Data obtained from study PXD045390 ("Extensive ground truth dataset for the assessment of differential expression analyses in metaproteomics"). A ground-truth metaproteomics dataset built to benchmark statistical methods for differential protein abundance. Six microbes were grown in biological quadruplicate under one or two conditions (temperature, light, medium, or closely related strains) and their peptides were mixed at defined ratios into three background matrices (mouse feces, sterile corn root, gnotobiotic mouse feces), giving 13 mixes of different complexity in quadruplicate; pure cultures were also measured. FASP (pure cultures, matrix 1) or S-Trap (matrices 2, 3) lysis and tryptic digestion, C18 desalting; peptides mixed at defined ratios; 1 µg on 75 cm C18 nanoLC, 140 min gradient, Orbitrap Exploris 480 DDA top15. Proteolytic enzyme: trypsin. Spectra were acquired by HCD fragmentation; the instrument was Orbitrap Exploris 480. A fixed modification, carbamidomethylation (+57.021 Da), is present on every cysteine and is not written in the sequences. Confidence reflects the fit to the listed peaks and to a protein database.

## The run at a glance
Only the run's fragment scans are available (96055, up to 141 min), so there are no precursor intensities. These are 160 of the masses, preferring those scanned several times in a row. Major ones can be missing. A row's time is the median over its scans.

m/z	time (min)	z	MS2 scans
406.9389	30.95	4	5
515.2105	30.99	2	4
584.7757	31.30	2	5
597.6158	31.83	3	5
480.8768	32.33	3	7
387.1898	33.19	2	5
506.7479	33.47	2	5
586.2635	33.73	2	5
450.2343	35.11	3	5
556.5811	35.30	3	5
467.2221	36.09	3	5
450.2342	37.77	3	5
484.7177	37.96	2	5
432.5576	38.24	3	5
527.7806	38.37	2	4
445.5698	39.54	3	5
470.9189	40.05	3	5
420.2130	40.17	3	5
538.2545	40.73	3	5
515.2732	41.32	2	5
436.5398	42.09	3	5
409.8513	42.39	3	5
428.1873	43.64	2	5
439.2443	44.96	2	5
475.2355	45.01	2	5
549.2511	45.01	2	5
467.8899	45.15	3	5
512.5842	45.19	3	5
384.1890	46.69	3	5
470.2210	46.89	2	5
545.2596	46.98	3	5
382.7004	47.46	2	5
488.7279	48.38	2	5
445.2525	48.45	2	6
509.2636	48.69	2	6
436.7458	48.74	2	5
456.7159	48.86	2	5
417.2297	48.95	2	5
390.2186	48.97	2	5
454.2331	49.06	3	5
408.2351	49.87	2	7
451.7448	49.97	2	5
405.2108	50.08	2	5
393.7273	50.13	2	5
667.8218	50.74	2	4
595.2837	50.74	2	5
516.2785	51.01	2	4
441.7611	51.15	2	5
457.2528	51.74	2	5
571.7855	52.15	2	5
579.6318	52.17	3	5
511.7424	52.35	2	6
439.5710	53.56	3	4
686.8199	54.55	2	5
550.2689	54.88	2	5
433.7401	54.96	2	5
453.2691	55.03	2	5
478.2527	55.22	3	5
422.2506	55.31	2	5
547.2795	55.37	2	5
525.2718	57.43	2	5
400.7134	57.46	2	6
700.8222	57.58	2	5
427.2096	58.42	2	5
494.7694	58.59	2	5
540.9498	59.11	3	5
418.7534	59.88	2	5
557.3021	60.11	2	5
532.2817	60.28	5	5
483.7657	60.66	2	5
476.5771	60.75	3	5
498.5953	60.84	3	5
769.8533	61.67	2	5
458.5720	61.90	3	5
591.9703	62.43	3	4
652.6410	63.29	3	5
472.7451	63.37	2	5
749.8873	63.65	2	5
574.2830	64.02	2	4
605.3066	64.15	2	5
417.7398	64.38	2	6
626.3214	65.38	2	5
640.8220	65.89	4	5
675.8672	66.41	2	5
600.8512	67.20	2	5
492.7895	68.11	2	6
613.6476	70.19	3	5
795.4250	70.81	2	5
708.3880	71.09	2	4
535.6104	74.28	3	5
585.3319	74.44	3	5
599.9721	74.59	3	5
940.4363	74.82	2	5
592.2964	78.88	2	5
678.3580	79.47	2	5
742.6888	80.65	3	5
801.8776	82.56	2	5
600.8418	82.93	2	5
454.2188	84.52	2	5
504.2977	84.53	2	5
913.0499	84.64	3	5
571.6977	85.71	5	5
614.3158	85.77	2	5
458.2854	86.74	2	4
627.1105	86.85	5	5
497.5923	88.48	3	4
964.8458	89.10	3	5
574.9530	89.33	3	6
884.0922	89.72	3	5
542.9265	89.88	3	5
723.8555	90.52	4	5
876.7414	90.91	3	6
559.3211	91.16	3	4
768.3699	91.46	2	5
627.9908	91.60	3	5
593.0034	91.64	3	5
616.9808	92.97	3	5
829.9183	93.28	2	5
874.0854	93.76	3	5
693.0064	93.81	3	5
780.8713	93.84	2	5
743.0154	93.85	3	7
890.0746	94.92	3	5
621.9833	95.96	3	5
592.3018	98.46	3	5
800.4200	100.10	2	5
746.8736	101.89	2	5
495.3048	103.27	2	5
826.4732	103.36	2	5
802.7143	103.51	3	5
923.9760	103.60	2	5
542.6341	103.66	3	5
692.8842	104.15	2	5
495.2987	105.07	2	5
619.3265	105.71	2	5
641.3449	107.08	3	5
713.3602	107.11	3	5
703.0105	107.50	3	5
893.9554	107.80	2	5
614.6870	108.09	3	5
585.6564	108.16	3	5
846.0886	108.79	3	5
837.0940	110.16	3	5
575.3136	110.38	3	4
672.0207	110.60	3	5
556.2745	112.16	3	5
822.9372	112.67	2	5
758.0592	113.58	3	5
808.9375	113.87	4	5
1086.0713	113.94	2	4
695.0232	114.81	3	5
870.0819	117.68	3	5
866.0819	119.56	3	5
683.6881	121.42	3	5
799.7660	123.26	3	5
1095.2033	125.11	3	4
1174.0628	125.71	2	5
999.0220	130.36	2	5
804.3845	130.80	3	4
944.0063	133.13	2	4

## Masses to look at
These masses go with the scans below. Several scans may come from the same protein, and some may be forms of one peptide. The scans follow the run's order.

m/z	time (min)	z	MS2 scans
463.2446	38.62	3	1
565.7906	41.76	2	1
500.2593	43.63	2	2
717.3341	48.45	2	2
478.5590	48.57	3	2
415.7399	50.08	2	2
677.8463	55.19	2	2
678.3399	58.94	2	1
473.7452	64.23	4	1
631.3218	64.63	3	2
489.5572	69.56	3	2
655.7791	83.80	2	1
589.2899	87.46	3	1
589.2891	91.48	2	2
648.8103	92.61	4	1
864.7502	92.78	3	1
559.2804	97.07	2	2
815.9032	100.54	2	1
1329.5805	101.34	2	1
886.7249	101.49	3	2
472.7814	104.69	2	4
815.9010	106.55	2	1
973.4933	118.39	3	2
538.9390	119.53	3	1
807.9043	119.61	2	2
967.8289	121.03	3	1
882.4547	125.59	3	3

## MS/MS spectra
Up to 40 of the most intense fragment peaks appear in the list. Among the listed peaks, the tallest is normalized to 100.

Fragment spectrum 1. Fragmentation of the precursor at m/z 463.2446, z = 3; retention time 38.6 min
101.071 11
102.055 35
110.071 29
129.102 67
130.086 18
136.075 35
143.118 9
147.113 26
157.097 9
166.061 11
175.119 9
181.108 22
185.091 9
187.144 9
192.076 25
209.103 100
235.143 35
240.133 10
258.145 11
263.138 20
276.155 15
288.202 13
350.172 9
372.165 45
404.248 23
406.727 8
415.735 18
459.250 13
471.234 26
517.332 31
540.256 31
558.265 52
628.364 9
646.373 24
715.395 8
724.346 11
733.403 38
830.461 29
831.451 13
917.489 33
Peak assignments: 147.113 is y1 +K | 276.155 is y2 +E | 404.248 is y3 +K | 517.332 is y4 +I | 646.373 is y5 +E | 733.403 is y6 +S | 830.461 is y7 +P | 415.735 is y7²⁺ | 917.489 is y8 +S | 459.250 is y8²⁺ | 209.103 is b2 +AH | 372.165 is b3 +Y | 471.234 is b4 +V | 558.265 is b5 +S | 129.102 is y1-H2O | 130.086 is y1-NH3 | 258.145 is y2-H2O | 628.364 is y5-H2O | 715.395 is y6-H2O | 406.727 is y7-H2O²⁺ | 540.256 is b5-H2O | 724.346 is b7-H2O | 181.108 is a2 | 157.097 is int. SP-CO | 185.091 is int. SP | 235.143 is int. YV-CO | 263.138 is int. YV | 350.172 is int. YVS | 102.055 is imm E | 110.071 is imm H | 136.075 is imm Y
Candidates:
1. AHYVSPSEIKEK - 99%
Source protein: Dehydrogenase (pRL110236, Q1M6F0, Rhizobium johnstonii)

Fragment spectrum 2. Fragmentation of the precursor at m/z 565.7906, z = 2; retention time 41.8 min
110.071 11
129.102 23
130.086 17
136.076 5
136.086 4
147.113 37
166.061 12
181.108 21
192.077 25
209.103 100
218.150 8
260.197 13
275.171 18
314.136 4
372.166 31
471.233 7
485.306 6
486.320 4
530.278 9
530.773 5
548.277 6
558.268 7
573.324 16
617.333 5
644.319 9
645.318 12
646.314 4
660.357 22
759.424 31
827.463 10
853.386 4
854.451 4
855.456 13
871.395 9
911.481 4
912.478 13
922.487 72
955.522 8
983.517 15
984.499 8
Against scan 1, the neutral mass is about 257.15 Da lighter. Recurring here: scan 1's b2, b3, b4, b5 and y1. Shifted by that mass: scan 1's y7 to 573.324 (y5 here), y8 to 660.357 (y6 here).
Peak assignments: 147.113 is y1 +K | 260.197 is y2 +I | 573.324 is y5 +PSE | 660.357 is y6 +S | 759.424 is y7 +V | 922.487 is y8 +Y | 530.278 is y9²⁺ +H | 209.103 is b2 +AH | 372.166 is b3 +Y | 471.233 is b4 +V | 558.268 is b5 +S | 871.395 is b8 +PSE | 129.102 is y1-H2O | 130.086 is y1-NH3 | 853.386 is b8-H2O | 181.108 is a2 | 314.136 is int. PSE | 110.071 is imm H | 136.076 is imm Y
Candidates:
1. AHYVSPSEIK - 90%
Source protein: Dehydrogenase (pRL110236, Q1M6F0, Rhizobium johnstonii)
Further peaks fit a co-eluting peptide: VREQMPIGAK [z=2] - 218.150 is y2 | 275.171 is y3 | 485.306 is y5 | 644.319 is b5 | 854.451 is b7 | 911.481 is b8

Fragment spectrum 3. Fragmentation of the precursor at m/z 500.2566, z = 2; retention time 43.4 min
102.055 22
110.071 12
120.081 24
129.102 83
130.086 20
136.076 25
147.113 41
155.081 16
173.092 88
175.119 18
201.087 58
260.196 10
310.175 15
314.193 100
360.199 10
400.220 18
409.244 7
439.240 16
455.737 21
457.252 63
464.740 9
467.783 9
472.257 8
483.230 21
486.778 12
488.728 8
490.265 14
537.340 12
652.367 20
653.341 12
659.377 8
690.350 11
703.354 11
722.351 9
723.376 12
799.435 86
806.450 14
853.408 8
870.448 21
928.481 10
Peak assignments: 147.113 is y1 +K | 310.175 is y2 +Y | 409.244 is y3 +V | 537.340 is y4 +K | 652.367 is y5 +D | 799.435 is y6 +F | 400.220 is y6²⁺ | 928.481 is y7 +E | 464.740 is y7²⁺ | 201.087 is b2 +AE | 690.350 is b6 | 853.408 is b7 +Y | 129.102 is y1-H2O | 130.086 is y1-NH3 | 455.737 is y7-H2O²⁺ | 173.092 is a2 | 490.265 is int. FDKV | 102.055 is imm E | 120.081 is imm F | 136.076 is imm Y
Candidates:
1. AEFDKVYK - 90%
Source protein: Lipoprotein (pRL90303, Q1M8D9, Rhizobium johnstonii)

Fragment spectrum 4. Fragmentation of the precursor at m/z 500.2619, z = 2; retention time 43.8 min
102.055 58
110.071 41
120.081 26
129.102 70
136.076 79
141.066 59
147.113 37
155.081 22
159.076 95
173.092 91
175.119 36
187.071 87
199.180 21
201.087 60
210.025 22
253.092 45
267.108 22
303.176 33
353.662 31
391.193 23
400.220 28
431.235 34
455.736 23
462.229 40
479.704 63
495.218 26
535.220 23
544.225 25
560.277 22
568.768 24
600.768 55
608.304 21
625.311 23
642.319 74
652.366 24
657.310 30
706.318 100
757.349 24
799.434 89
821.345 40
Same precursor as scan 3 and at about the same time. Shared peaks include scan 3's b2, y1, y5, y6 and y6²⁺.
Peak assignments: 147.113 is y1 +K | 652.366 is y5 | 799.434 is y6 +F | 400.220 is y6²⁺ | 201.087 is b2 +AE | 129.102 is y1-H2O | 455.736 is y7-H2O²⁺ | 173.092 is a2 | 102.055 is imm E | 120.081 is imm F | 136.076 is imm Y
Candidates:
1. AEFDKVYK - 90%
Source protein: Lipoprotein (pRL90303, Q1M8D9, Rhizobium johnstonii)
Further peaks fit a co-eluting peptide: GEILEHDPM(ox)ASER [z=3] - 175.119 is y1 | 187.071 is b2 | 391.193 is y3 | 462.229 is y4 | 706.318 is y6 | 821.345 is y7

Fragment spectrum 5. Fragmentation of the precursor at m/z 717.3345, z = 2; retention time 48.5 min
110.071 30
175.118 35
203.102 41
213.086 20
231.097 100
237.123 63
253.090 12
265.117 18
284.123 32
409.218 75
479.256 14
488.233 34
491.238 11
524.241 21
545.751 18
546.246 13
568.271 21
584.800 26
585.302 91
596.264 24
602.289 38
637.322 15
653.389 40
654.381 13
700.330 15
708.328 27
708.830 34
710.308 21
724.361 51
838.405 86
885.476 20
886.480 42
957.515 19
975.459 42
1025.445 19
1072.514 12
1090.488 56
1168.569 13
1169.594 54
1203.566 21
Peak assignments: 175.118 is y1 +R | 409.218 is y3 +YA | 524.241 is y4 +D | 637.322 is y5 +I | 724.361 is y6 +S | 838.405 is y7 +N | 975.459 is y8 +H | 488.233 is y8²⁺ | 1090.488 is y9 +D | 545.751 is y9²⁺ | 1203.566 is y10 +I | 602.289 is y10²⁺ | 231.097 is b2 +TE | 596.264 is b5 +IDH | 710.308 is b6 +N | 1025.445 is b9 +SID | 213.086 is b2-H2O | 203.102 is a2 | 568.271 is a5 | 708.328 is parent-H2O²⁺ | 708.830 is parent-NH3²⁺ | 253.090 is int. DH | 110.071 is imm H
Candidates:
1. TEIDHNSIDYAR - 99%
Source protein: Dehydrogenase (pRL110236, Q1M6F0, Rhizobium johnstonii)

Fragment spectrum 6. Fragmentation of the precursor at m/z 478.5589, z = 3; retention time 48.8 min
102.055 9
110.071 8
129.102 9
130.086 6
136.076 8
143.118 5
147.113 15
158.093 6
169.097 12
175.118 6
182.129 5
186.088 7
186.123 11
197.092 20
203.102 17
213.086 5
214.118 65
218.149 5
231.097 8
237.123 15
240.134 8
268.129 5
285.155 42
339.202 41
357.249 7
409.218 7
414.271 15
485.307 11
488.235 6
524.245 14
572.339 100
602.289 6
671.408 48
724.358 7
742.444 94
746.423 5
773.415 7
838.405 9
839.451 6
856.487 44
The same neutral mass as scan 5, at another charge and at about the same time. Shared peaks include that scan's b2, y1, y3, y4, y6, y7, y8²⁺ and y10²⁺.
Peak assignments: 175.118 is y1 +R | 409.218 is y3 +YA | 524.245 is y4 +D | 724.358 is y6 +SI | 838.405 is y7 +N | 488.235 is y8²⁺ +H | 602.289 is y10²⁺ +ID | 231.097 is b2 +TE | 158.093 is y1-NH3 | 213.086 is b2-H2O | 203.102 is a2 | 102.055 is imm E | 110.071 is imm H | 136.076 is imm Y
Candidates:
1. TEIDHNSIDYAR - 90%
Source protein: Dehydrogenase (pRL110236, Q1M6F0, Rhizobium johnstonii)
Further peaks fit a co-eluting peptide: VNAVSAGPIK [z=2] - 147.113 is y1 | 214.118 is b2 | 285.155 is b3 | 357.249 is y3 | 414.271 is y4 | 485.307 is y5 | 572.339 is y6 | 671.408 is y7 | 742.444 is y8 | 856.487 is y9

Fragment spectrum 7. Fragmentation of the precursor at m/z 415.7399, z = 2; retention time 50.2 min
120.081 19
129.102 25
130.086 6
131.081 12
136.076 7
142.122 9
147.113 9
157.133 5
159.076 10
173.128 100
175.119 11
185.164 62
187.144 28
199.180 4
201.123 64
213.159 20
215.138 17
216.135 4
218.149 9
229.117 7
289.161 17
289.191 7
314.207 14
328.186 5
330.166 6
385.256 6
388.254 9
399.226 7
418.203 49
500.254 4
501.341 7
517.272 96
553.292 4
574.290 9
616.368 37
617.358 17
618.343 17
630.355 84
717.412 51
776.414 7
Peak assignments: 175.119 is y1 +R | 289.161 is y3 +GG | 418.203 is y4 +E | 517.272 is y5 +V | 630.355 is y6 +I | 201.123 is b2 +SL | 314.207 is b3 +I | 173.128 is a2 | 185.164 is int. IV-CO | 213.159 is int. IV | 229.117 is int. VE | 399.226 is int. IVEG
Candidates:
1. SLIVEGGR - 85%
2. another sequence or form - 15%
Source protein: Dehydrogenase (pRL110236, Q1M6F0, Rhizobium johnstonii)

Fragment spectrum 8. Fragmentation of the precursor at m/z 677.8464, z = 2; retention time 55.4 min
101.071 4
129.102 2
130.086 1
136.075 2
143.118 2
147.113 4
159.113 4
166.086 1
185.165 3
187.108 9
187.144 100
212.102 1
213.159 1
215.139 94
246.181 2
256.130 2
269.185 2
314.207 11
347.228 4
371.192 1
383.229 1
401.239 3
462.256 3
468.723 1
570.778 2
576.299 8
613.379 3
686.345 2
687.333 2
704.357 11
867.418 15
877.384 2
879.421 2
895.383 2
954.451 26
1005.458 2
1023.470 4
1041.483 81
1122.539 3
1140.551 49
Peak assignments: 147.113 is y1 +K | 246.181 is y2 +V | 347.228 is y3 +T | 462.256 is y4 +D | 576.299 is y5 +N | 704.357 is y6 +Q | 867.418 is y7 +Y | 954.451 is y8 +S | 1041.483 is y9 +S | 1140.551 is y10 +V | 570.778 is y10²⁺ | 215.139 is b2 +TL | 314.207 is b3 +V | 401.239 is b4 +S | 129.102 is y1-H2O | 130.086 is y1-NH3 | 686.345 is y6-H2O | 687.333 is y6-NH3 | 468.723 is y8-H2O²⁺ | 1023.470 is y9-H2O | 1122.539 is y10-H2O | 383.229 is b4-H2O | 187.144 is a2 | 159.113 is int. VS-CO | 185.165 is int. LV-CO | 187.108 is int. VS | 213.159 is int. LV | 101.071 is imm Q | 136.075 is imm Y
Candidates:
1. TLVSSYQNDTVK - 99%
Source protein: Lipoprotein (pRL90303, Q1M8D9, Rhizobium johnstonii)

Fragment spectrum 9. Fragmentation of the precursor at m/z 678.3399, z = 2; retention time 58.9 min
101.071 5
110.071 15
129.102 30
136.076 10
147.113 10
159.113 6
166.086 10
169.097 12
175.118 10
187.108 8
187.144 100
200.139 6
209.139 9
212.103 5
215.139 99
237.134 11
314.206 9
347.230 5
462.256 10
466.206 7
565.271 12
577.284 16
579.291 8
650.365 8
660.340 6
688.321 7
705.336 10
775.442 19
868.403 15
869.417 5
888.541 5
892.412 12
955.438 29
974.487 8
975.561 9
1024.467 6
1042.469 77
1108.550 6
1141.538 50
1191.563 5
Relative to scan 8, this peptide measures about 0.99 Da heavier. The peaks in common include scan 8's b2, b3, y1, y3 and y4. Moved by the same mass: scan 8's y5 to 577.284, y6 to 705.336, y7 to 868.403, y8 to 955.438, y9 to 1042.469.
Peak assignments: 147.113 is y1 +K | 347.230 is y3 +TV | 462.256 is y4 +D | 577.284 is y5 +N(deam) | 705.336 is y6 +Q | 868.403 is y7 +Y | 955.438 is y8 +S | 1042.469 is y9 +S | 1141.538 is y10 +V | 215.139 is b2 +TL | 314.206 is b3 +V | 129.102 is y1-H2O | 688.321 is y6-NH3 | 1024.467 is y9-H2O | 1191.563 is b11-H2O | 187.144 is a2 | 159.113 is int. VS-CO | 169.097 is int. VS-H2O | 187.108 is int. VS | 101.071 is imm Q | 136.076 is imm Y
Candidates:
1. TLVSSYQN(deam)DTVK - 99%
Source protein: Lipoprotein (pRL90303, Q1M8D9, Rhizobium johnstonii)

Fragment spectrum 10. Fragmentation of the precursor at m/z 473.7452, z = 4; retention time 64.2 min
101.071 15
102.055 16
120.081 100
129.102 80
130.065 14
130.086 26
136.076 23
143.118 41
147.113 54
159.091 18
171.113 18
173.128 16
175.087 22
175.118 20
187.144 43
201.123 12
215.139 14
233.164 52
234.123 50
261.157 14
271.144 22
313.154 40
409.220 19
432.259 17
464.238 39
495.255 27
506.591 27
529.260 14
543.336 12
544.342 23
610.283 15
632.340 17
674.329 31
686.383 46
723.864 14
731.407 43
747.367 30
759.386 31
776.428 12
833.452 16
Peak assignments: 147.113 is y1 +K | 432.259 is y3 +WV | 632.340 is y5 +AE | 747.367 is y6 +D | 495.255 is y8²⁺ +NK | 610.283 is y10²⁺ +DD | 674.329 is y11²⁺ +K | 723.864 is y12²⁺ +V | 759.386 is y13²⁺ +A | 506.591 is y13³⁺ | 129.102 is y1-H2O | 130.086 is y1-NH3 | 234.123 is a2 | 143.118 is int. AV-CO | 171.113 is int. AV | 233.164 is int. FI-CO | 261.157 is int. FI | 102.055 is imm E | 120.081 is imm F | 159.091 is imm W
Candidates:
1. NFIAVKDDNKDAEWVK - 99%
Source protein: Lipoprotein (pRL90303, Q1M8D9, Rhizobium johnstonii)

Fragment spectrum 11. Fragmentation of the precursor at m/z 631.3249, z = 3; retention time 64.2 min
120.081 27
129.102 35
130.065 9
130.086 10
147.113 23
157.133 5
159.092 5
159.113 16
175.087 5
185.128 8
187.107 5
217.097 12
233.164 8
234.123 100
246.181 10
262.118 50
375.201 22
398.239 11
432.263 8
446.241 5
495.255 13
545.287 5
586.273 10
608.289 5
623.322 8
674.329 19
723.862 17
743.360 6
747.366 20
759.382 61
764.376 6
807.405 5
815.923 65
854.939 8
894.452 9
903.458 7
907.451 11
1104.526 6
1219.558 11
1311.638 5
Same neutral mass as scan 10, in a different charge state and at about the same time. Recurring here: that scan's y1, y3, y6, y8²⁺, y11²⁺, y12²⁺ and y13²⁺.
Peak assignments: 147.113 is y1 +K | 246.181 is y2 +V | 432.263 is y3 +W | 747.366 is y6 +DAE | 495.255 is y8²⁺ +NK | 1104.526 is y9 +D | 1219.558 is y10 +D | 674.329 is y11²⁺ +K | 723.862 is y12²⁺ +V | 759.382 is y13²⁺ +A | 815.923 is y14²⁺ +I | 262.118 is b2 +NF | 375.201 is b3 +I | 446.241 is b4 +A | 903.458 is b8 | 129.102 is y1-H2O | 130.086 is y1-NH3 | 807.405 is y14-NH3²⁺ | 234.123 is a2 | 157.133 is int. IA-CO | 185.128 is int. IA | 120.081 is imm F | 159.092 is imm W
Candidates:
1. NFIAVKDDNKDAEWVK - 99%
Source protein: Lipoprotein (pRL90303, Q1M8D9, Rhizobium johnstonii)

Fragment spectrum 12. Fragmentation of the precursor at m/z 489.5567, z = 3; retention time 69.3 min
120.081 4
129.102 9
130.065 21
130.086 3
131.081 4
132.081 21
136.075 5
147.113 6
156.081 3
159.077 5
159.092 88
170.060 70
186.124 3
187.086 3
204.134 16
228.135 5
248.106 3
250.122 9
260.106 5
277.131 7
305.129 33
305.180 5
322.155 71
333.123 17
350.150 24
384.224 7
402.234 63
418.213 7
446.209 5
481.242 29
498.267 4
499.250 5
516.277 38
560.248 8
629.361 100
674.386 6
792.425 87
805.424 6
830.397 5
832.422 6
Peak assignments: 674.386 is y5 | 805.424 is y6 +M | 159.077 is b2 +TG | 131.081 is a2 | 159.092 is imm W
Candidates:
1. TGDDSWMEEIKR - 80%
2. another sequence or form - 20%
Source protein: Dehydrogenase (pRL110236, Q1M6F0, Rhizobium johnstonii), if the peptide is right
Further peaks fit a co-eluting peptide: WYINPTGK [z=2] - 147.113 is y1 | 204.134 is y2 | 305.180 is y3 | 350.150 is b2 | 402.234 is y4 | 516.277 is y5 | 629.361 is y6 | 792.425 is y7

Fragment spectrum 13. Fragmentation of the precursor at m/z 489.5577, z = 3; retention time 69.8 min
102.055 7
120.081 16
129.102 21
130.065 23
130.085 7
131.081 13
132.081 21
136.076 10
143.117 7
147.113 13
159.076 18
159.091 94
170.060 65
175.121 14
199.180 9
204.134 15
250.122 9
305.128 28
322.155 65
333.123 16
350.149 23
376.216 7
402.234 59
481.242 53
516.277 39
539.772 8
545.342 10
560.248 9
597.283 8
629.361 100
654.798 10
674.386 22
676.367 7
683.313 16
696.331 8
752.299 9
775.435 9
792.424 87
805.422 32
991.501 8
Peak assignments: 175.121 is y1 +R | 545.342 is y4 +EIK | 674.386 is y5 +E | 805.422 is y6 +M | 991.501 is y7 +W | 539.772 is y8²⁺ +S | 597.283 is y9²⁺ +D | 654.798 is y10²⁺ +D | 683.313 is y11²⁺ +G | 159.076 is b2 +TG | 131.081 is a2 | 102.055 is imm E | 159.091 is imm W
Candidates:
1. TGDDSWMEEIKR - 99%
Source protein: Dehydrogenase (pRL110236, Q1M6F0, Rhizobium johnstonii)
Further peaks fit a co-eluting peptide: WYINPTGK [z=2] - 147.113 is y1 | 204.134 is y2 | 350.149 is b2 | 402.234 is y4 | 516.277 is y5 | 629.361 is y6 | 792.424 is y7

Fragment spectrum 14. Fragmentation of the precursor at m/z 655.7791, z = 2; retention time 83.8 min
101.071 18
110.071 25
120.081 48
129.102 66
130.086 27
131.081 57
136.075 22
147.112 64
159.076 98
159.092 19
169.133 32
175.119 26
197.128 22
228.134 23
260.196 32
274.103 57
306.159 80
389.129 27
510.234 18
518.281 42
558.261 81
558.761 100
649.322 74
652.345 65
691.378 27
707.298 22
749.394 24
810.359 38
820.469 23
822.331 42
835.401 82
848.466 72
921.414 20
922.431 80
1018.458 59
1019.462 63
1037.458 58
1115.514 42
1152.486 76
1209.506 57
Compared with scan 13, the neutral mass is about 156.11 Da lighter. Recurring here: that scan's b2. Moved by the same mass: scan 13's y5 to 518.281 (y4 here), y6 to 649.322 (y5 here), y7 to 835.401 (y6 here).
Peak assignments: 147.112 is y1 +K | 260.196 is y2 +I | 518.281 is y4 +EE | 649.322 is y5 +M | 835.401 is y6 +W | 922.431 is y7 +S | 1037.458 is y8 +D | 1152.486 is y9 +D | 1209.506 is y10 +G | 159.076 is b2 +TG | 274.103 is b3 +D | 389.129 is b4 +D | 129.102 is y1-H2O | 130.086 is y1-NH3 | 131.081 is a2 | 159.092 is imm W
Candidates:
1. TGDDSWMEEIK - 99%
Source protein: Dehydrogenase (pRL110236, Q1M6F0, Rhizobium johnstonii)
Further peaks fit a co-eluting peptide: VKGGYFPVPPVDSAQDMR [z=3] - 175.119 is y1 | 306.159 is y2 | 652.345 is b6 | 749.394 is b7 | 848.466 is b8 | 1018.458 is y9 | 1115.514 is y10

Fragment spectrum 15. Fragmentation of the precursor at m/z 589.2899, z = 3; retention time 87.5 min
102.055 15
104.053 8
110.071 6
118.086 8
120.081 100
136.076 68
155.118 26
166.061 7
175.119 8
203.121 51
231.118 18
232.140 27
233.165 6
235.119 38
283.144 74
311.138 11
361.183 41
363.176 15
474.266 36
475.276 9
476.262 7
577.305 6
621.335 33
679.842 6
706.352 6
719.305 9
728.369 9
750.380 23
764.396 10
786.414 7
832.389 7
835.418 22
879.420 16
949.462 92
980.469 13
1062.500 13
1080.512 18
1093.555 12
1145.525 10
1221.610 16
Peak assignments: 175.119 is y1 +R | 232.140 is y2 +G | 361.183 is y3 +E | 474.266 is y4 +I | 621.335 is y5 +F | 750.380 is y6 +E | 879.420 is y7 +E | 980.469 is y8 +T | 1093.555 is y9 +L | 1221.610 is y10 +Q | 679.842 is y11²⁺ +H | 728.369 is y12²⁺ +P | 311.138 is b2 +FY | 1145.525 is b9 | 283.144 is a2 | 235.119 is int. PH | 363.176 is int. PHQ | 476.262 is int. PHQL | 577.305 is int. PHQLT | 706.352 is int. PHQLTE | 102.055 is imm E | 110.071 is imm H | 120.081 is imm F | 136.076 is imm Y
Candidates:
1. FYPHQLTEEFIEGR - 99%
Source protein: Dehydrogenase (pRL110236, Q1M6F0, Rhizobium johnstonii)

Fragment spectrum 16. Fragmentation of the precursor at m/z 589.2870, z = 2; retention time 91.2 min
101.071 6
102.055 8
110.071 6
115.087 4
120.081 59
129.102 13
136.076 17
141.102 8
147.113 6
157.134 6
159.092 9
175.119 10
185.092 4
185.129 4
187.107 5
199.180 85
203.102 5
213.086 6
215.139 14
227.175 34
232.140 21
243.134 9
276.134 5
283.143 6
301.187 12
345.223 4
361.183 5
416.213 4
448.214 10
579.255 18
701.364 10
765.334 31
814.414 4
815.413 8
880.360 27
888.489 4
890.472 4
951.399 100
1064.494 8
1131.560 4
Peak assignments: 175.119 is y1 +R | 232.140 is y2 +G | 448.214 is y4 +TD | 579.255 is y5 +M | 765.334 is y6 +W | 880.360 is y7 +D | 951.399 is y8 +A | 227.175 is b2 +LI | 199.180 is a2 | 157.134 is int. IA-CO | 185.129 is int. IA | 159.092 is imm W
Candidates:
1. LIADWMTDGR - 99%
Source protein: Dehydrogenase (pRL110236, Q1M6F0, Rhizobium johnstonii)

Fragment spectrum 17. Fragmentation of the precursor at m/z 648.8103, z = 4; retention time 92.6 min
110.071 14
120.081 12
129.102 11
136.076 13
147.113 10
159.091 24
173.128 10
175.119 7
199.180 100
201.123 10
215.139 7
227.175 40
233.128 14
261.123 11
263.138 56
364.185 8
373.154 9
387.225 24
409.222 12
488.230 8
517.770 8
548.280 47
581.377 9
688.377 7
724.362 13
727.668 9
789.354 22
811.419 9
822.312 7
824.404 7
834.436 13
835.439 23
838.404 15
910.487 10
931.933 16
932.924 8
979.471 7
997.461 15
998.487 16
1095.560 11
Compared with scan 6, this peptide measures about 1158.56 Da heavier. Shared peaks include scan 6's y1, y3, y6, y7 and y8²⁺.
Peak assignments: 175.119 is y1 +R | 409.222 is y3 +YA | 724.362 is y6 +SID | 838.404 is y7 +N | 488.230 is y8²⁺ +H | 931.933 is y16²⁺ | 997.461 is y17²⁺ +M | 789.354 is y20³⁺ +ADW | 227.175 is b2 +LI | 199.180 is a2 | 173.128 is int. SI-CO | 201.123 is int. SI | 110.071 is imm H | 136.076 is imm Y | 159.091 is imm W
Candidates:
1. LIADWMTDGRTEIDHNSIDYAR - 90%
Source protein: Dehydrogenase (pRL110236, Q1M6F0, Rhizobium johnstonii)

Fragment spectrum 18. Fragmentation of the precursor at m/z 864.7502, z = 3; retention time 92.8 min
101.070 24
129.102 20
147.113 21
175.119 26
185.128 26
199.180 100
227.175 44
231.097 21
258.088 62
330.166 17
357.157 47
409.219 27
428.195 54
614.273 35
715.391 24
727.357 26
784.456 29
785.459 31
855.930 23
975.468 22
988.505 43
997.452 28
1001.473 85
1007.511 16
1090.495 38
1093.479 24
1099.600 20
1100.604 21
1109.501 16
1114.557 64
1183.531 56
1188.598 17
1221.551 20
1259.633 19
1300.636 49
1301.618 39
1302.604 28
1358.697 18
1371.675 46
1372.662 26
The same neutral mass as scan 17, at another charge and at about the same time. Recurring here: that scan's b2, y1, y3 and y17²⁺.
Peak assignments: 175.119 is y1 +R | 409.219 is y3 +YA | 975.468 is y8 | 1090.495 is y9 +D | 997.452 is y17²⁺ | 1183.531 is y20²⁺ +ADW | 227.175 is b2 +LI | 199.180 is a2
Candidates:
1. LIADWMTDGRTEIDHNSIDYAR - 90%
Source protein: Dehydrogenase (pRL110236, Q1M6F0, Rhizobium johnstonii)

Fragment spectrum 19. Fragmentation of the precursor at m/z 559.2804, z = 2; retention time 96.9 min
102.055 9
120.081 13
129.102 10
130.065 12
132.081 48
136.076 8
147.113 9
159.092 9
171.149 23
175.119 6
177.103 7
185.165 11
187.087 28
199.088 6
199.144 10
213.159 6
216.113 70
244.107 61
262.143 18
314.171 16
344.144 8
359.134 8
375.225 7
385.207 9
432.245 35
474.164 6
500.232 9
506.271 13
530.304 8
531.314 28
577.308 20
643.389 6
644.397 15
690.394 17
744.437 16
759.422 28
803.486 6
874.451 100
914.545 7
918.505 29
Peak assignments: 147.113 is y1 +K | 262.143 is y2 +D | 375.225 is y3 +I | 432.245 is y4 +G | 531.314 is y5 +V | 644.397 is y6 +I | 759.422 is y7 +D | 874.451 is y8 +D | 244.107 is b2 +GW | 359.134 is b3 +D | 474.164 is b4 +D | 129.102 is y1-H2O | 216.113 is a2 | 185.165 is int. IV-CO | 213.159 is int. IV | 344.144 is int. DDI | 385.207 is int. DIVG | 159.092 is imm W
Candidates:
1. GWDDIVGIDK - 99%
Source protein: Dehydrogenase (pRL110236, Q1M6F0, Rhizobium johnstonii)
Further peaks fit a co-eluting peptide: GFGLTLGNALR [z=2] - 175.119 is y1 | 530.304 is y5 | 643.389 is y6 | 744.437 is y7 | 914.545 is y9

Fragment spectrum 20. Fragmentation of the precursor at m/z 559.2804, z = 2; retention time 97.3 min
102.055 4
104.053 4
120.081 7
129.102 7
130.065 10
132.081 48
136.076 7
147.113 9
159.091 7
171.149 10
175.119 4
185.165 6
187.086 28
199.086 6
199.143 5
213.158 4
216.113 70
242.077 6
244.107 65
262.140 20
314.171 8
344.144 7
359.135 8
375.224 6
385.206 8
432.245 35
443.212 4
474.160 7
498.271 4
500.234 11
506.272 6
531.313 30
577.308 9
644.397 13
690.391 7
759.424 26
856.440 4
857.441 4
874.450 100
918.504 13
The same precursor as scan 19 and at about the same time. The peaks in common include scan 19's y1, y2, y3, y4, y5, y6, y7 and y8.
Peak assignments: 147.113 is y1 +K | 262.140 is y2 +D | 375.224 is y3 +I | 432.245 is y4 +G | 531.313 is y5 +V | 644.397 is y6 +I | 759.424 is y7 +D | 874.450 is y8 +D | 244.107 is b2 +GW | 359.135 is b3 +D | 474.160 is b4 +D | 129.102 is y1-H2O | 856.440 is y8-H2O | 216.113 is a2 | 185.165 is int. IV-CO | 213.158 is int. IV | 344.144 is int. DDI | 385.206 is int. DIVG | 443.212 is int. DDIV | 159.091 is imm W
Candidates:
1. GWDDIVGIDK - 99%
Source protein: Dehydrogenase (pRL110236, Q1M6F0, Rhizobium johnstonii)

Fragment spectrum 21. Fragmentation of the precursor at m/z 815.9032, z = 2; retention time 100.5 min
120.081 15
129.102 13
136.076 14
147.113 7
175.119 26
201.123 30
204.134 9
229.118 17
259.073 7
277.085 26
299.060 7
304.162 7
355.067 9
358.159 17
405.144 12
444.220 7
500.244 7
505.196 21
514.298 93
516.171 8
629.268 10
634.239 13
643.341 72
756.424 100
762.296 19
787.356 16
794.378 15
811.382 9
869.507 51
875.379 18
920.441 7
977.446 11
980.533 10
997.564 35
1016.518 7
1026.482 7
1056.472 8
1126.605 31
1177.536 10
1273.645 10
Peak assignments: 175.119 is y1 +R | 304.162 is y2 +E | 514.298 is y4 +PL | 643.341 is y5 +E | 756.424 is y6 +I | 869.507 is y7 +I | 997.564 is y8 +Q | 1126.605 is y9 +E | 1273.645 is y10 +M(ox) | 229.118 is b2 +DL | 358.159 is b3 +E | 505.196 is b4 +M(ox) | 634.239 is b5 +E | 762.296 is b6 +Q | 875.379 is b7 +I | 980.533 is y8-NH3 | 811.382 is b7-CH4SO | 201.123 is a2 | 259.073 is int. EM(ox)-H2O | 277.085 is int. EM(ox) | 405.144 is int. M(ox)EQ
Candidates:
1. DLEM(ox)EQIIEPLER - 99%
Source protein: Dehydrogenase (pRL110236, Q1M6F0, Rhizobium johnstonii)

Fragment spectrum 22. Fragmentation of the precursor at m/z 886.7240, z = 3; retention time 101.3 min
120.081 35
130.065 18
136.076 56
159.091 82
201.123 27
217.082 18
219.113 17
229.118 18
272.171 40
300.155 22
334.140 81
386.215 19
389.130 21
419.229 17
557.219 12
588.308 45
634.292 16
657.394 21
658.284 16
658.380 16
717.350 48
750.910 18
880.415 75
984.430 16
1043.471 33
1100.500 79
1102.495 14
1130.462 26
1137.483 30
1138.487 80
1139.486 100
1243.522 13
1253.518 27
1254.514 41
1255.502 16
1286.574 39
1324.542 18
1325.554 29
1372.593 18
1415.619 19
Peak assignments: 272.171 is y2 +PR | 386.215 is y3 +N | 588.308 is y5 +TT | 717.350 is y6 +E | 880.415 is y7 +Y | 1043.471 is y8 +Y | 1100.500 is y9 +G | 1286.574 is y10 +W | 1415.619 is y11 +E | 217.082 is b2 +DT | 389.130 is b4 +GD | 557.219 is b6 +PA | 1130.462 is b12 | 1372.593 is b14 +IE | 136.076 is imm Y | 159.091 is imm W
Candidates:
1. DTGDPATTEGGQIEWGYYETTNPR - 99%
Source protein: Dehydrogenase (pRL110236, Q1M6F0, Rhizobium johnstonii)

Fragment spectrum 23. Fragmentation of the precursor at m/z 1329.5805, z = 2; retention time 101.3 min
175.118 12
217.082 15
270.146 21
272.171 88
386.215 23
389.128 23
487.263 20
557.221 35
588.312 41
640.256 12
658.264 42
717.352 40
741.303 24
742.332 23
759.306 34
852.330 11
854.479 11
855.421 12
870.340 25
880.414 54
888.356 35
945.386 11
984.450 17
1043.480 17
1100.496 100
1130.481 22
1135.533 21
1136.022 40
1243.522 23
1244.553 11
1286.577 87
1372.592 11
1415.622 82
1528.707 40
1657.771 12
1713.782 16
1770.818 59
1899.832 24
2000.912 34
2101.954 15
The same neutral mass as scan 22, at another charge and at about the same time. The peaks in common include scan 22's y3, y5, y6, y7, y8, y9, y10 and y11.
Peak assignments: 175.118 is y1 +R | 272.171 is y2 +P | 386.215 is y3 +N | 487.263 is y4 +T | 588.312 is y5 +T | 717.352 is y6 +E | 880.414 is y7 +Y | 1043.480 is y8 +Y | 1100.496 is y9 +G | 1286.577 is y10 +W | 1415.622 is y11 +E | 1528.707 is y12 +I | 1713.782 is y14 +GQ | 1770.818 is y15 +G | 1899.832 is y16 +E | 2000.912 is y17 +T | 2101.954 is y18 +T | 1135.533 is y20²⁺ +PA | 217.082 is b2 +DT | 389.128 is b4 +GD | 557.221 is b6 +PA | 658.264 is b7 +T | 759.306 is b8 +T | 888.356 is b9 +E | 945.386 is b10 +G | 1130.481 is b12 +GQ | 1243.522 is b13 +I | 1372.592 is b14 +E | 640.256 is b7-H2O | 741.303 is b8-H2O | 870.340 is b9-H2O | 270.146 is int. PAT
Candidates:
1. DTGDPATTEGGQIEWGYYETTNPR - 99%
Source protein: Dehydrogenase (pRL110236, Q1M6F0, Rhizobium johnstonii)

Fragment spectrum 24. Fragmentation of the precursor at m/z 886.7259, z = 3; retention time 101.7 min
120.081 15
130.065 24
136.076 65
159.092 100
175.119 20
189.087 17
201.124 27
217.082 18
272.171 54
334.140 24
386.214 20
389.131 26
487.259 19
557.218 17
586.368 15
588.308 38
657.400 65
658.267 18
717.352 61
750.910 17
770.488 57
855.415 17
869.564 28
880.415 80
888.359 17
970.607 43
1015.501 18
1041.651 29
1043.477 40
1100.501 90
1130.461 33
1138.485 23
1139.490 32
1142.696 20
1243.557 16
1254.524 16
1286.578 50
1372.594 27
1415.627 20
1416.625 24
The same precursor as scan 22 and at about the same time. Shared peaks include scan 22's y3, y5, y6, y7, y8, y9, y10 and y11.
Peak assignments: 175.119 is y1 +R | 272.171 is y2 +P | 386.214 is y3 +N | 487.259 is y4 +T | 588.308 is y5 +T | 717.352 is y6 +E | 880.415 is y7 +Y | 1043.477 is y8 +Y | 1100.501 is y9 +G | 1286.578 is y10 +W | 1415.627 is y11 +E | 217.082 is b2 +DT | 389.131 is b4 +GD | 557.218 is b6 +PA | 658.267 is b7 +T | 888.359 is b9 +TE | 1130.461 is b12 +GGQ | 1243.557 is b13 +I | 1372.594 is b14 +E | 189.087 is a2 | 136.076 is imm Y | 159.092 is imm W | 1416.625 is y11 iso1
Candidates:
1. DTGDPATTEGGQIEWGYYETTNPR - 99%
Source protein: Dehydrogenase (pRL110236, Q1M6F0, Rhizobium johnstonii)

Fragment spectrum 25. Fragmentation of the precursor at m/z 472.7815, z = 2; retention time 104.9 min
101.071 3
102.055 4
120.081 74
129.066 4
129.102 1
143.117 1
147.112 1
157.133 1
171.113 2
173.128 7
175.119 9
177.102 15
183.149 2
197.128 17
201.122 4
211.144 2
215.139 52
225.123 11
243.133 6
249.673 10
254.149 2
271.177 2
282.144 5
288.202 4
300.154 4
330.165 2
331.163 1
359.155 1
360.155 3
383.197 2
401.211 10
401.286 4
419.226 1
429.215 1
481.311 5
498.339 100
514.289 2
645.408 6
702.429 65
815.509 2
Peak assignments: 175.119 is y1 +R | 288.202 is y2 +L | 401.286 is y3 +L | 498.339 is y4 +P | 249.673 is y4²⁺ | 645.408 is y5 +F | 702.429 is y6 +G | 815.509 is y7 +I | 243.133 is b2 +EI | 300.154 is b3 +G | 271.177 is y2-NH3 | 481.311 is y4-NH3 | 225.123 is b2-H2O | 282.144 is b3-H2O | 429.215 is b4-H2O | 102.055 is a1 | 215.139 is a2 | 143.117 is int. IG-CO | 171.113 is int. IG | 183.149 is int. PL-CO | 211.144 is int. PL | 120.081 is imm F
Candidates:
1. EIGFPLLR - 99%
Source protein: Dehydrogenase (pRL110236, Q1M6F0, Rhizobium johnstonii)

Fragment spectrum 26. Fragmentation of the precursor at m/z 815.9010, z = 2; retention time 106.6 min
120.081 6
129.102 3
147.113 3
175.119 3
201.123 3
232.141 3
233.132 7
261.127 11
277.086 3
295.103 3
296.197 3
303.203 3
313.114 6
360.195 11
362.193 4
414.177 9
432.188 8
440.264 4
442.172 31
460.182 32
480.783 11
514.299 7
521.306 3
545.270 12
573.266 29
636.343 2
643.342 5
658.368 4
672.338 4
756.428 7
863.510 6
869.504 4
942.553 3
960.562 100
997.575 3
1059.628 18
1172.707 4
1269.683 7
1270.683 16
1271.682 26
Same precursor as scan 21, but 6 min later. The peaks in common include scan 21's y1, y4, y5, y6, y7 and y8.
Peak assignments: 175.119 is y1 +R | 514.299 is y4 +PLE | 643.342 is y5 +E | 756.428 is y6 +I | 869.504 is y7 +I | 997.575 is y8 +Q | 201.123 is a2
Candidates:
1. DLEM(ox)EQIIEPLER - 90%
Source protein: Dehydrogenase (pRL110236, Q1M6F0, Rhizobium johnstonii)

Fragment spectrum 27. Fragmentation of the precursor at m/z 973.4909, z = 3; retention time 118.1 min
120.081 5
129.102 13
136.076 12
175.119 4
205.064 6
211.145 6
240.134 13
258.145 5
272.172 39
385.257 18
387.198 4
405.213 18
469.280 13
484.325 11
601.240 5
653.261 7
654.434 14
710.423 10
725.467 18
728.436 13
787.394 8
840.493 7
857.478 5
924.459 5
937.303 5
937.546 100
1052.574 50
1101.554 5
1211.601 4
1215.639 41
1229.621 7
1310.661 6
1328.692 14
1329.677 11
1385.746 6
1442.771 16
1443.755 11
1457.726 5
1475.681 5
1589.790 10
Peak assignments: 175.119 is y1 +R | 272.172 is y2 +P | 385.257 is y3 +I | 484.325 is y4 +V | 654.434 is y6 +GL | 725.467 is y7 +A | 840.493 is y8 +D | 937.546 is y9 +P | 469.280 is y9²⁺ | 1052.574 is y10 +D | 1215.639 is y11 +Y | 1385.746 is y13 +GL | 1442.771 is y14 +G | 1589.790 is y15 +M(ox) | 258.145 is b2 +EK | 405.213 is b3 +F | 728.436 is b6 +PLI | 857.478 is b7 +E | 1101.554 is b9 +ED | 1229.621 is b10 +Q | 1328.692 is b11 +V | 240.134 is b2-H2O | 387.198 is b3-H2O | 710.423 is b6-H2O | 1211.601 is b10-H2O | 1310.661 is b11-H2O | 924.459 is b16-H2O²⁺ | 205.064 is int. M(ox)G | 211.145 is int. PL | 120.081 is imm F | 136.076 is imm Y
Candidates:
1. EKFPLIEEDQVM(ox)GGLYDPDAGLVIPR at M+1 - 99%
Source protein: Dehydrogenase (pRL110236, Q1M6F0, Rhizobium johnstonii)

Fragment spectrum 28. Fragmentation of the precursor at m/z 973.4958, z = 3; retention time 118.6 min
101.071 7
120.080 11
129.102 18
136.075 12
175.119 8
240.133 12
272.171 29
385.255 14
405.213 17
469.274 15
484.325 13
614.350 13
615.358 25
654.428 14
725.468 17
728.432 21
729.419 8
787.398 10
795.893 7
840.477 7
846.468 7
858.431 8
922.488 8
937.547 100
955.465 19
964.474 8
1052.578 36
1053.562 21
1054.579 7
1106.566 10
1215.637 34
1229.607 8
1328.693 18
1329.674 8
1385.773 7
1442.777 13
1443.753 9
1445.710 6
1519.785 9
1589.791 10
Peak assignments: 175.119 is y1 +R | 272.171 is y2 +P | 385.255 is y3 +I | 484.325 is y4 +V | 654.428 is y6 +GL | 725.468 is y7 +A | 937.547 is y9 +PD | 469.274 is y9²⁺ | 1052.578 is y10 +D | 1215.637 is y11 +Y | 1442.777 is y14 +GGL | 1589.791 is y15 +M(ox) | 405.213 is b3 +EKF | 615.358 is b5 +PL | 728.432 is b6 +I | 1229.607 is b10 | 1328.693 is b11 +V | 240.133 is b2-H2O | 101.071 is imm Q | 120.080 is imm F | 136.075 is imm Y
Candidates:
1. EKFPLIEEDQVM(ox)GGLYDPDAGLVIPR at M+1 - 99%
Source protein: Dehydrogenase (pRL110236, Q1M6F0, Rhizobium johnstonii)

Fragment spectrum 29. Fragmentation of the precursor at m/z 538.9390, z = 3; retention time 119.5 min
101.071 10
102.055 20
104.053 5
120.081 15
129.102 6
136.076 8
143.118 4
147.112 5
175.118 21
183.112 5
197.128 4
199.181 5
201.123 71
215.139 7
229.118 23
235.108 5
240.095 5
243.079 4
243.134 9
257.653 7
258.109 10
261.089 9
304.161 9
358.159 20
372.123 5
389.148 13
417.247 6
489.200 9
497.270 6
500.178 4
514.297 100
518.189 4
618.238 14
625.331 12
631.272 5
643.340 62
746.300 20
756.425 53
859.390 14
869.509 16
Compared with scan 26, this peptide measures about 15.99 Da lighter. Recurring here: that scan's y1, y4, y5, y6 and y7.
Peak assignments: 175.118 is y1 +R | 304.161 is y2 +E | 417.247 is y3 +L | 514.297 is y4 +P | 257.653 is y4²⁺ | 643.340 is y5 +E | 756.425 is y6 +I | 869.509 is y7 +I | 229.118 is b2 +DL | 358.159 is b3 +E | 489.200 is b4 +M | 618.238 is b5 +E | 746.300 is b6 +Q | 859.390 is b7 +I | 497.270 is y4-NH3 | 625.331 is y5-H2O | 201.123 is a2 | 215.139 is int. LE-CO | 240.095 is int. EQ-H2O | 243.079 is int. EM-H2O | 243.134 is int. LE | 258.109 is int. EQ | 261.089 is int. EM | 389.148 is int. MEQ | 518.189 is int. EMEQ | 101.071 is imm Q | 102.055 is imm E | 104.053 is imm M
Candidates:
1. DLEMEQIIEPLER - 99%
Source protein: Dehydrogenase (pRL110236, Q1M6F0, Rhizobium johnstonii)

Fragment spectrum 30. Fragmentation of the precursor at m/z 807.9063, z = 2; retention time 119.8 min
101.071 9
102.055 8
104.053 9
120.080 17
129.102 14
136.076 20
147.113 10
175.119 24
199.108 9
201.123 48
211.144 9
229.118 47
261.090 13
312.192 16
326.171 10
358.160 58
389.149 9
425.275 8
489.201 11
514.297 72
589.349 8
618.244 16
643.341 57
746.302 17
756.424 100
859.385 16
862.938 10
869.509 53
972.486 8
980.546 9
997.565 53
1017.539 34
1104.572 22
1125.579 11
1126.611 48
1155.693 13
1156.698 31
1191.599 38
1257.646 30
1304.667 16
The same neutral mass as scan 29, in a different charge state and at about the same time. Shared peaks include that scan's b5, b6, b7, y1, y4, y5, y6 and y7.
Peak assignments: 175.119 is y1 +R | 514.297 is y4 +PLE | 643.341 is y5 +E | 756.424 is y6 +I | 869.509 is y7 +I | 997.565 is y8 +Q | 1126.611 is y9 +E | 1257.646 is y10 +M | 229.118 is b2 +DL | 358.160 is b3 +E | 489.201 is b4 +M | 618.244 is b5 +E | 746.302 is b6 +Q | 859.385 is b7 +I | 980.546 is y8-NH3 | 201.123 is a2 | 211.144 is int. PL | 261.090 is int. EM | 389.149 is int. MEQ | 101.071 is imm Q | 102.055 is imm E | 104.053 is imm M
Candidates:
1. DLEMEQIIEPLER - 99%
Source protein: Dehydrogenase (pRL110236, Q1M6F0, Rhizobium johnstonii)
Further peaks fit a co-eluting peptide: TPLLSSPFLDEIAGR [z=2] - 199.108 is b2 | 312.192 is b3 | 425.275 is b4 | 1017.539 is y9 | 1104.572 is y10 | 1191.599 is y11

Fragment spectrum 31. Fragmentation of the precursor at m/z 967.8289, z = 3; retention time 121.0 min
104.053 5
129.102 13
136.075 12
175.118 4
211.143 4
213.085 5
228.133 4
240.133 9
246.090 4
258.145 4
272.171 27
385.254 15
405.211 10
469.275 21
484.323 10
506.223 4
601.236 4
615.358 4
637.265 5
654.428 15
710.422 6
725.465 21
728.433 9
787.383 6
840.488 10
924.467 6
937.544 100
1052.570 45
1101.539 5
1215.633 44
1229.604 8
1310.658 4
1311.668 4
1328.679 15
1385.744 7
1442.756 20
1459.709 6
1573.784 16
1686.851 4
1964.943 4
Peak assignments: 175.118 is y1 +R | 272.171 is y2 +P | 385.254 is y3 +I | 484.323 is y4 +V | 654.428 is y6 +GL | 725.465 is y7 +A | 840.488 is y8 +D | 937.544 is y9 +P | 469.275 is y9²⁺ | 1052.570 is y10 +D | 1215.633 is y11 +Y | 1385.744 is y13 +GL | 1442.756 is y14 +G | 258.145 is b2 +EK | 405.211 is b3 +F | 728.433 is b6 +PLI | 1101.539 is b9 +EED | 1229.604 is b10 +Q | 1328.679 is b11 +V | 1459.709 is b12 +M | 787.383 is b14²⁺ +GG | 1686.851 is b15 +L | 1964.943 is b17 +YD | 240.133 is b2-H2O | 710.422 is b6-H2O | 1310.658 is b11-H2O | 211.143 is int. PL | 213.085 is int. DP | 228.133 is int. QV | 246.090 is int. MGG | 104.053 is imm M | 136.075 is imm Y | 1311.668 is b11-H2O iso1
Candidates:
1. EKFPLIEEDQVMGGLYDPDAGLVIPR - 99%
Source protein: Dehydrogenase (pRL110236, Q1M6F0, Rhizobium johnstonii)

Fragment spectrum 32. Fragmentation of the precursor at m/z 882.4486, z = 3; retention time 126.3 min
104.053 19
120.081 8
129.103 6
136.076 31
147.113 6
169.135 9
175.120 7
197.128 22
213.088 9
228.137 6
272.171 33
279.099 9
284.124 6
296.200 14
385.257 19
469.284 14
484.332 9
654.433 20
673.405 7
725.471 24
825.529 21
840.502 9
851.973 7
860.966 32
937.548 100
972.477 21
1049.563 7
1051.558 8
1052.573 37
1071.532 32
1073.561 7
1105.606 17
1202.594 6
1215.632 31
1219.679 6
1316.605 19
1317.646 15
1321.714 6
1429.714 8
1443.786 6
Peak assignments: 175.120 is y1 +R | 272.171 is y2 +P | 385.257 is y3 +I | 484.332 is y4 +V | 654.433 is y6 +GL | 725.471 is y7 +A | 840.502 is y8 +D | 937.548 is y9 +P | 469.284 is y9²⁺ | 1052.573 is y10 +D | 1215.632 is y11 +Y | 972.477 is b8 | 1071.532 is b9 +V | 1202.594 is b10 +M | 1316.605 is b12 +GG | 1429.714 is b13 +L | 213.088 is int. DP | 228.137 is int. QV | 279.099 is int. YD | 284.124 is int. PDA | 104.053 is imm M | 120.081 is imm F | 136.076 is imm Y
Candidates:
1. FPLIEEDQVMGGLYDPDAGLVIPR at M+1 - 99%
Source protein: Dehydrogenase (pRL110236, Q1M6F0, Rhizobium johnstonii)

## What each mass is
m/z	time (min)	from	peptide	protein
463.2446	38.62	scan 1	AHYVSPSEIKEK	Dehydrogenase (Q1M6F0)
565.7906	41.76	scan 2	AHYVSPSEIK	Dehydrogenase (Q1M6F0)
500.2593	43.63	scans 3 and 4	AEFDKVYK	Lipoprotein (Q1M8D9)
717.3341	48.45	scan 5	TEIDHNSIDYAR	Dehydrogenase (Q1M6F0)
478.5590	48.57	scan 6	TEIDHNSIDYAR	Dehydrogenase (Q1M6F0)
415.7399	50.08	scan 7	SLIVEGGR	Dehydrogenase (Q1M6F0)
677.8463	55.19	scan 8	TLVSSYQNDTVK	Lipoprotein (Q1M8D9)
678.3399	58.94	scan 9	TLVSSYQN(deam)DTVK	Lipoprotein (Q1M8D9)
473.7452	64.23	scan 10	NFIAVKDDNKDAEWVK	Lipoprotein (Q1M8D9)
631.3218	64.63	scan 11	NFIAVKDDNKDAEWVK	Lipoprotein (Q1M8D9)
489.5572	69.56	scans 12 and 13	TGDDSWMEEIKR	Dehydrogenase (Q1M6F0)
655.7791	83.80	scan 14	TGDDSWMEEIK	Dehydrogenase (Q1M6F0)
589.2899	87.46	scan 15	FYPHQLTEEFIEGR	Dehydrogenase (Q1M6F0)
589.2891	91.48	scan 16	LIADWMTDGR	Dehydrogenase (Q1M6F0)
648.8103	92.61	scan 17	LIADWMTDGRTEIDHNSIDYAR	Dehydrogenase (Q1M6F0)
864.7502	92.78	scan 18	LIADWMTDGRTEIDHNSIDYAR	Dehydrogenase (Q1M6F0)
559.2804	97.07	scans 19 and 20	GWDDIVGIDK	Dehydrogenase (Q1M6F0)
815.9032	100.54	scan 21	DLEM(ox)EQIIEPLER	Dehydrogenase (Q1M6F0)
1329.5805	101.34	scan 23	DTGDPATTEGGQIEWGYYETTNPR	Dehydrogenase (Q1M6F0)
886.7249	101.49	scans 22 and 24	DTGDPATTEGGQIEWGYYETTNPR	Dehydrogenase (Q1M6F0)
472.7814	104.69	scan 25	EIGFPLLR	Dehydrogenase (Q1M6F0)
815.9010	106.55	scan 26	DLEM(ox)EQIIEPLER	Dehydrogenase (Q1M6F0)
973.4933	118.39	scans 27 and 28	EKFPLIEEDQVM(ox)GGLYDPDAGLVIPR at M+1	Dehydrogenase (Q1M6F0)
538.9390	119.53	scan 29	DLEMEQIIEPLER	Dehydrogenase (Q1M6F0)
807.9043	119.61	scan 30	DLEMEQIIEPLER	Dehydrogenase (Q1M6F0)
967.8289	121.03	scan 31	EKFPLIEEDQVMGGLYDPDAGLVIPR	Dehydrogenase (Q1M6F0)
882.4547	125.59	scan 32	FPLIEEDQVMGGLYDPDAGLVIPR at M+1	Dehydrogenase (Q1M6F0)

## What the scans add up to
- Scans 1, 2, 5, 6, 7, 13, 14, 15, 16, 17, 18, 19, 20, 21, 22, 23, 24, 25, 26, 27, 28, 29, 30, 31 and 32: 15 peptides of Dehydrogenase (pRL110236, Q1M6F0, Rhizobium johnstonii). These scans cover residues 31-40, 94-105, 117-152, 180-187, 246-253, 263-286, 307-319 and 378-413 of its 853 residues. Scan 12 may belong here too.
- Scans 3, 4, 8, 9, 10 and 11: 3 peptides of Lipoprotein (pRL90303, Q1M8D9, Rhizobium johnstonii). These scans cover residues 237-272 of its 279 residues.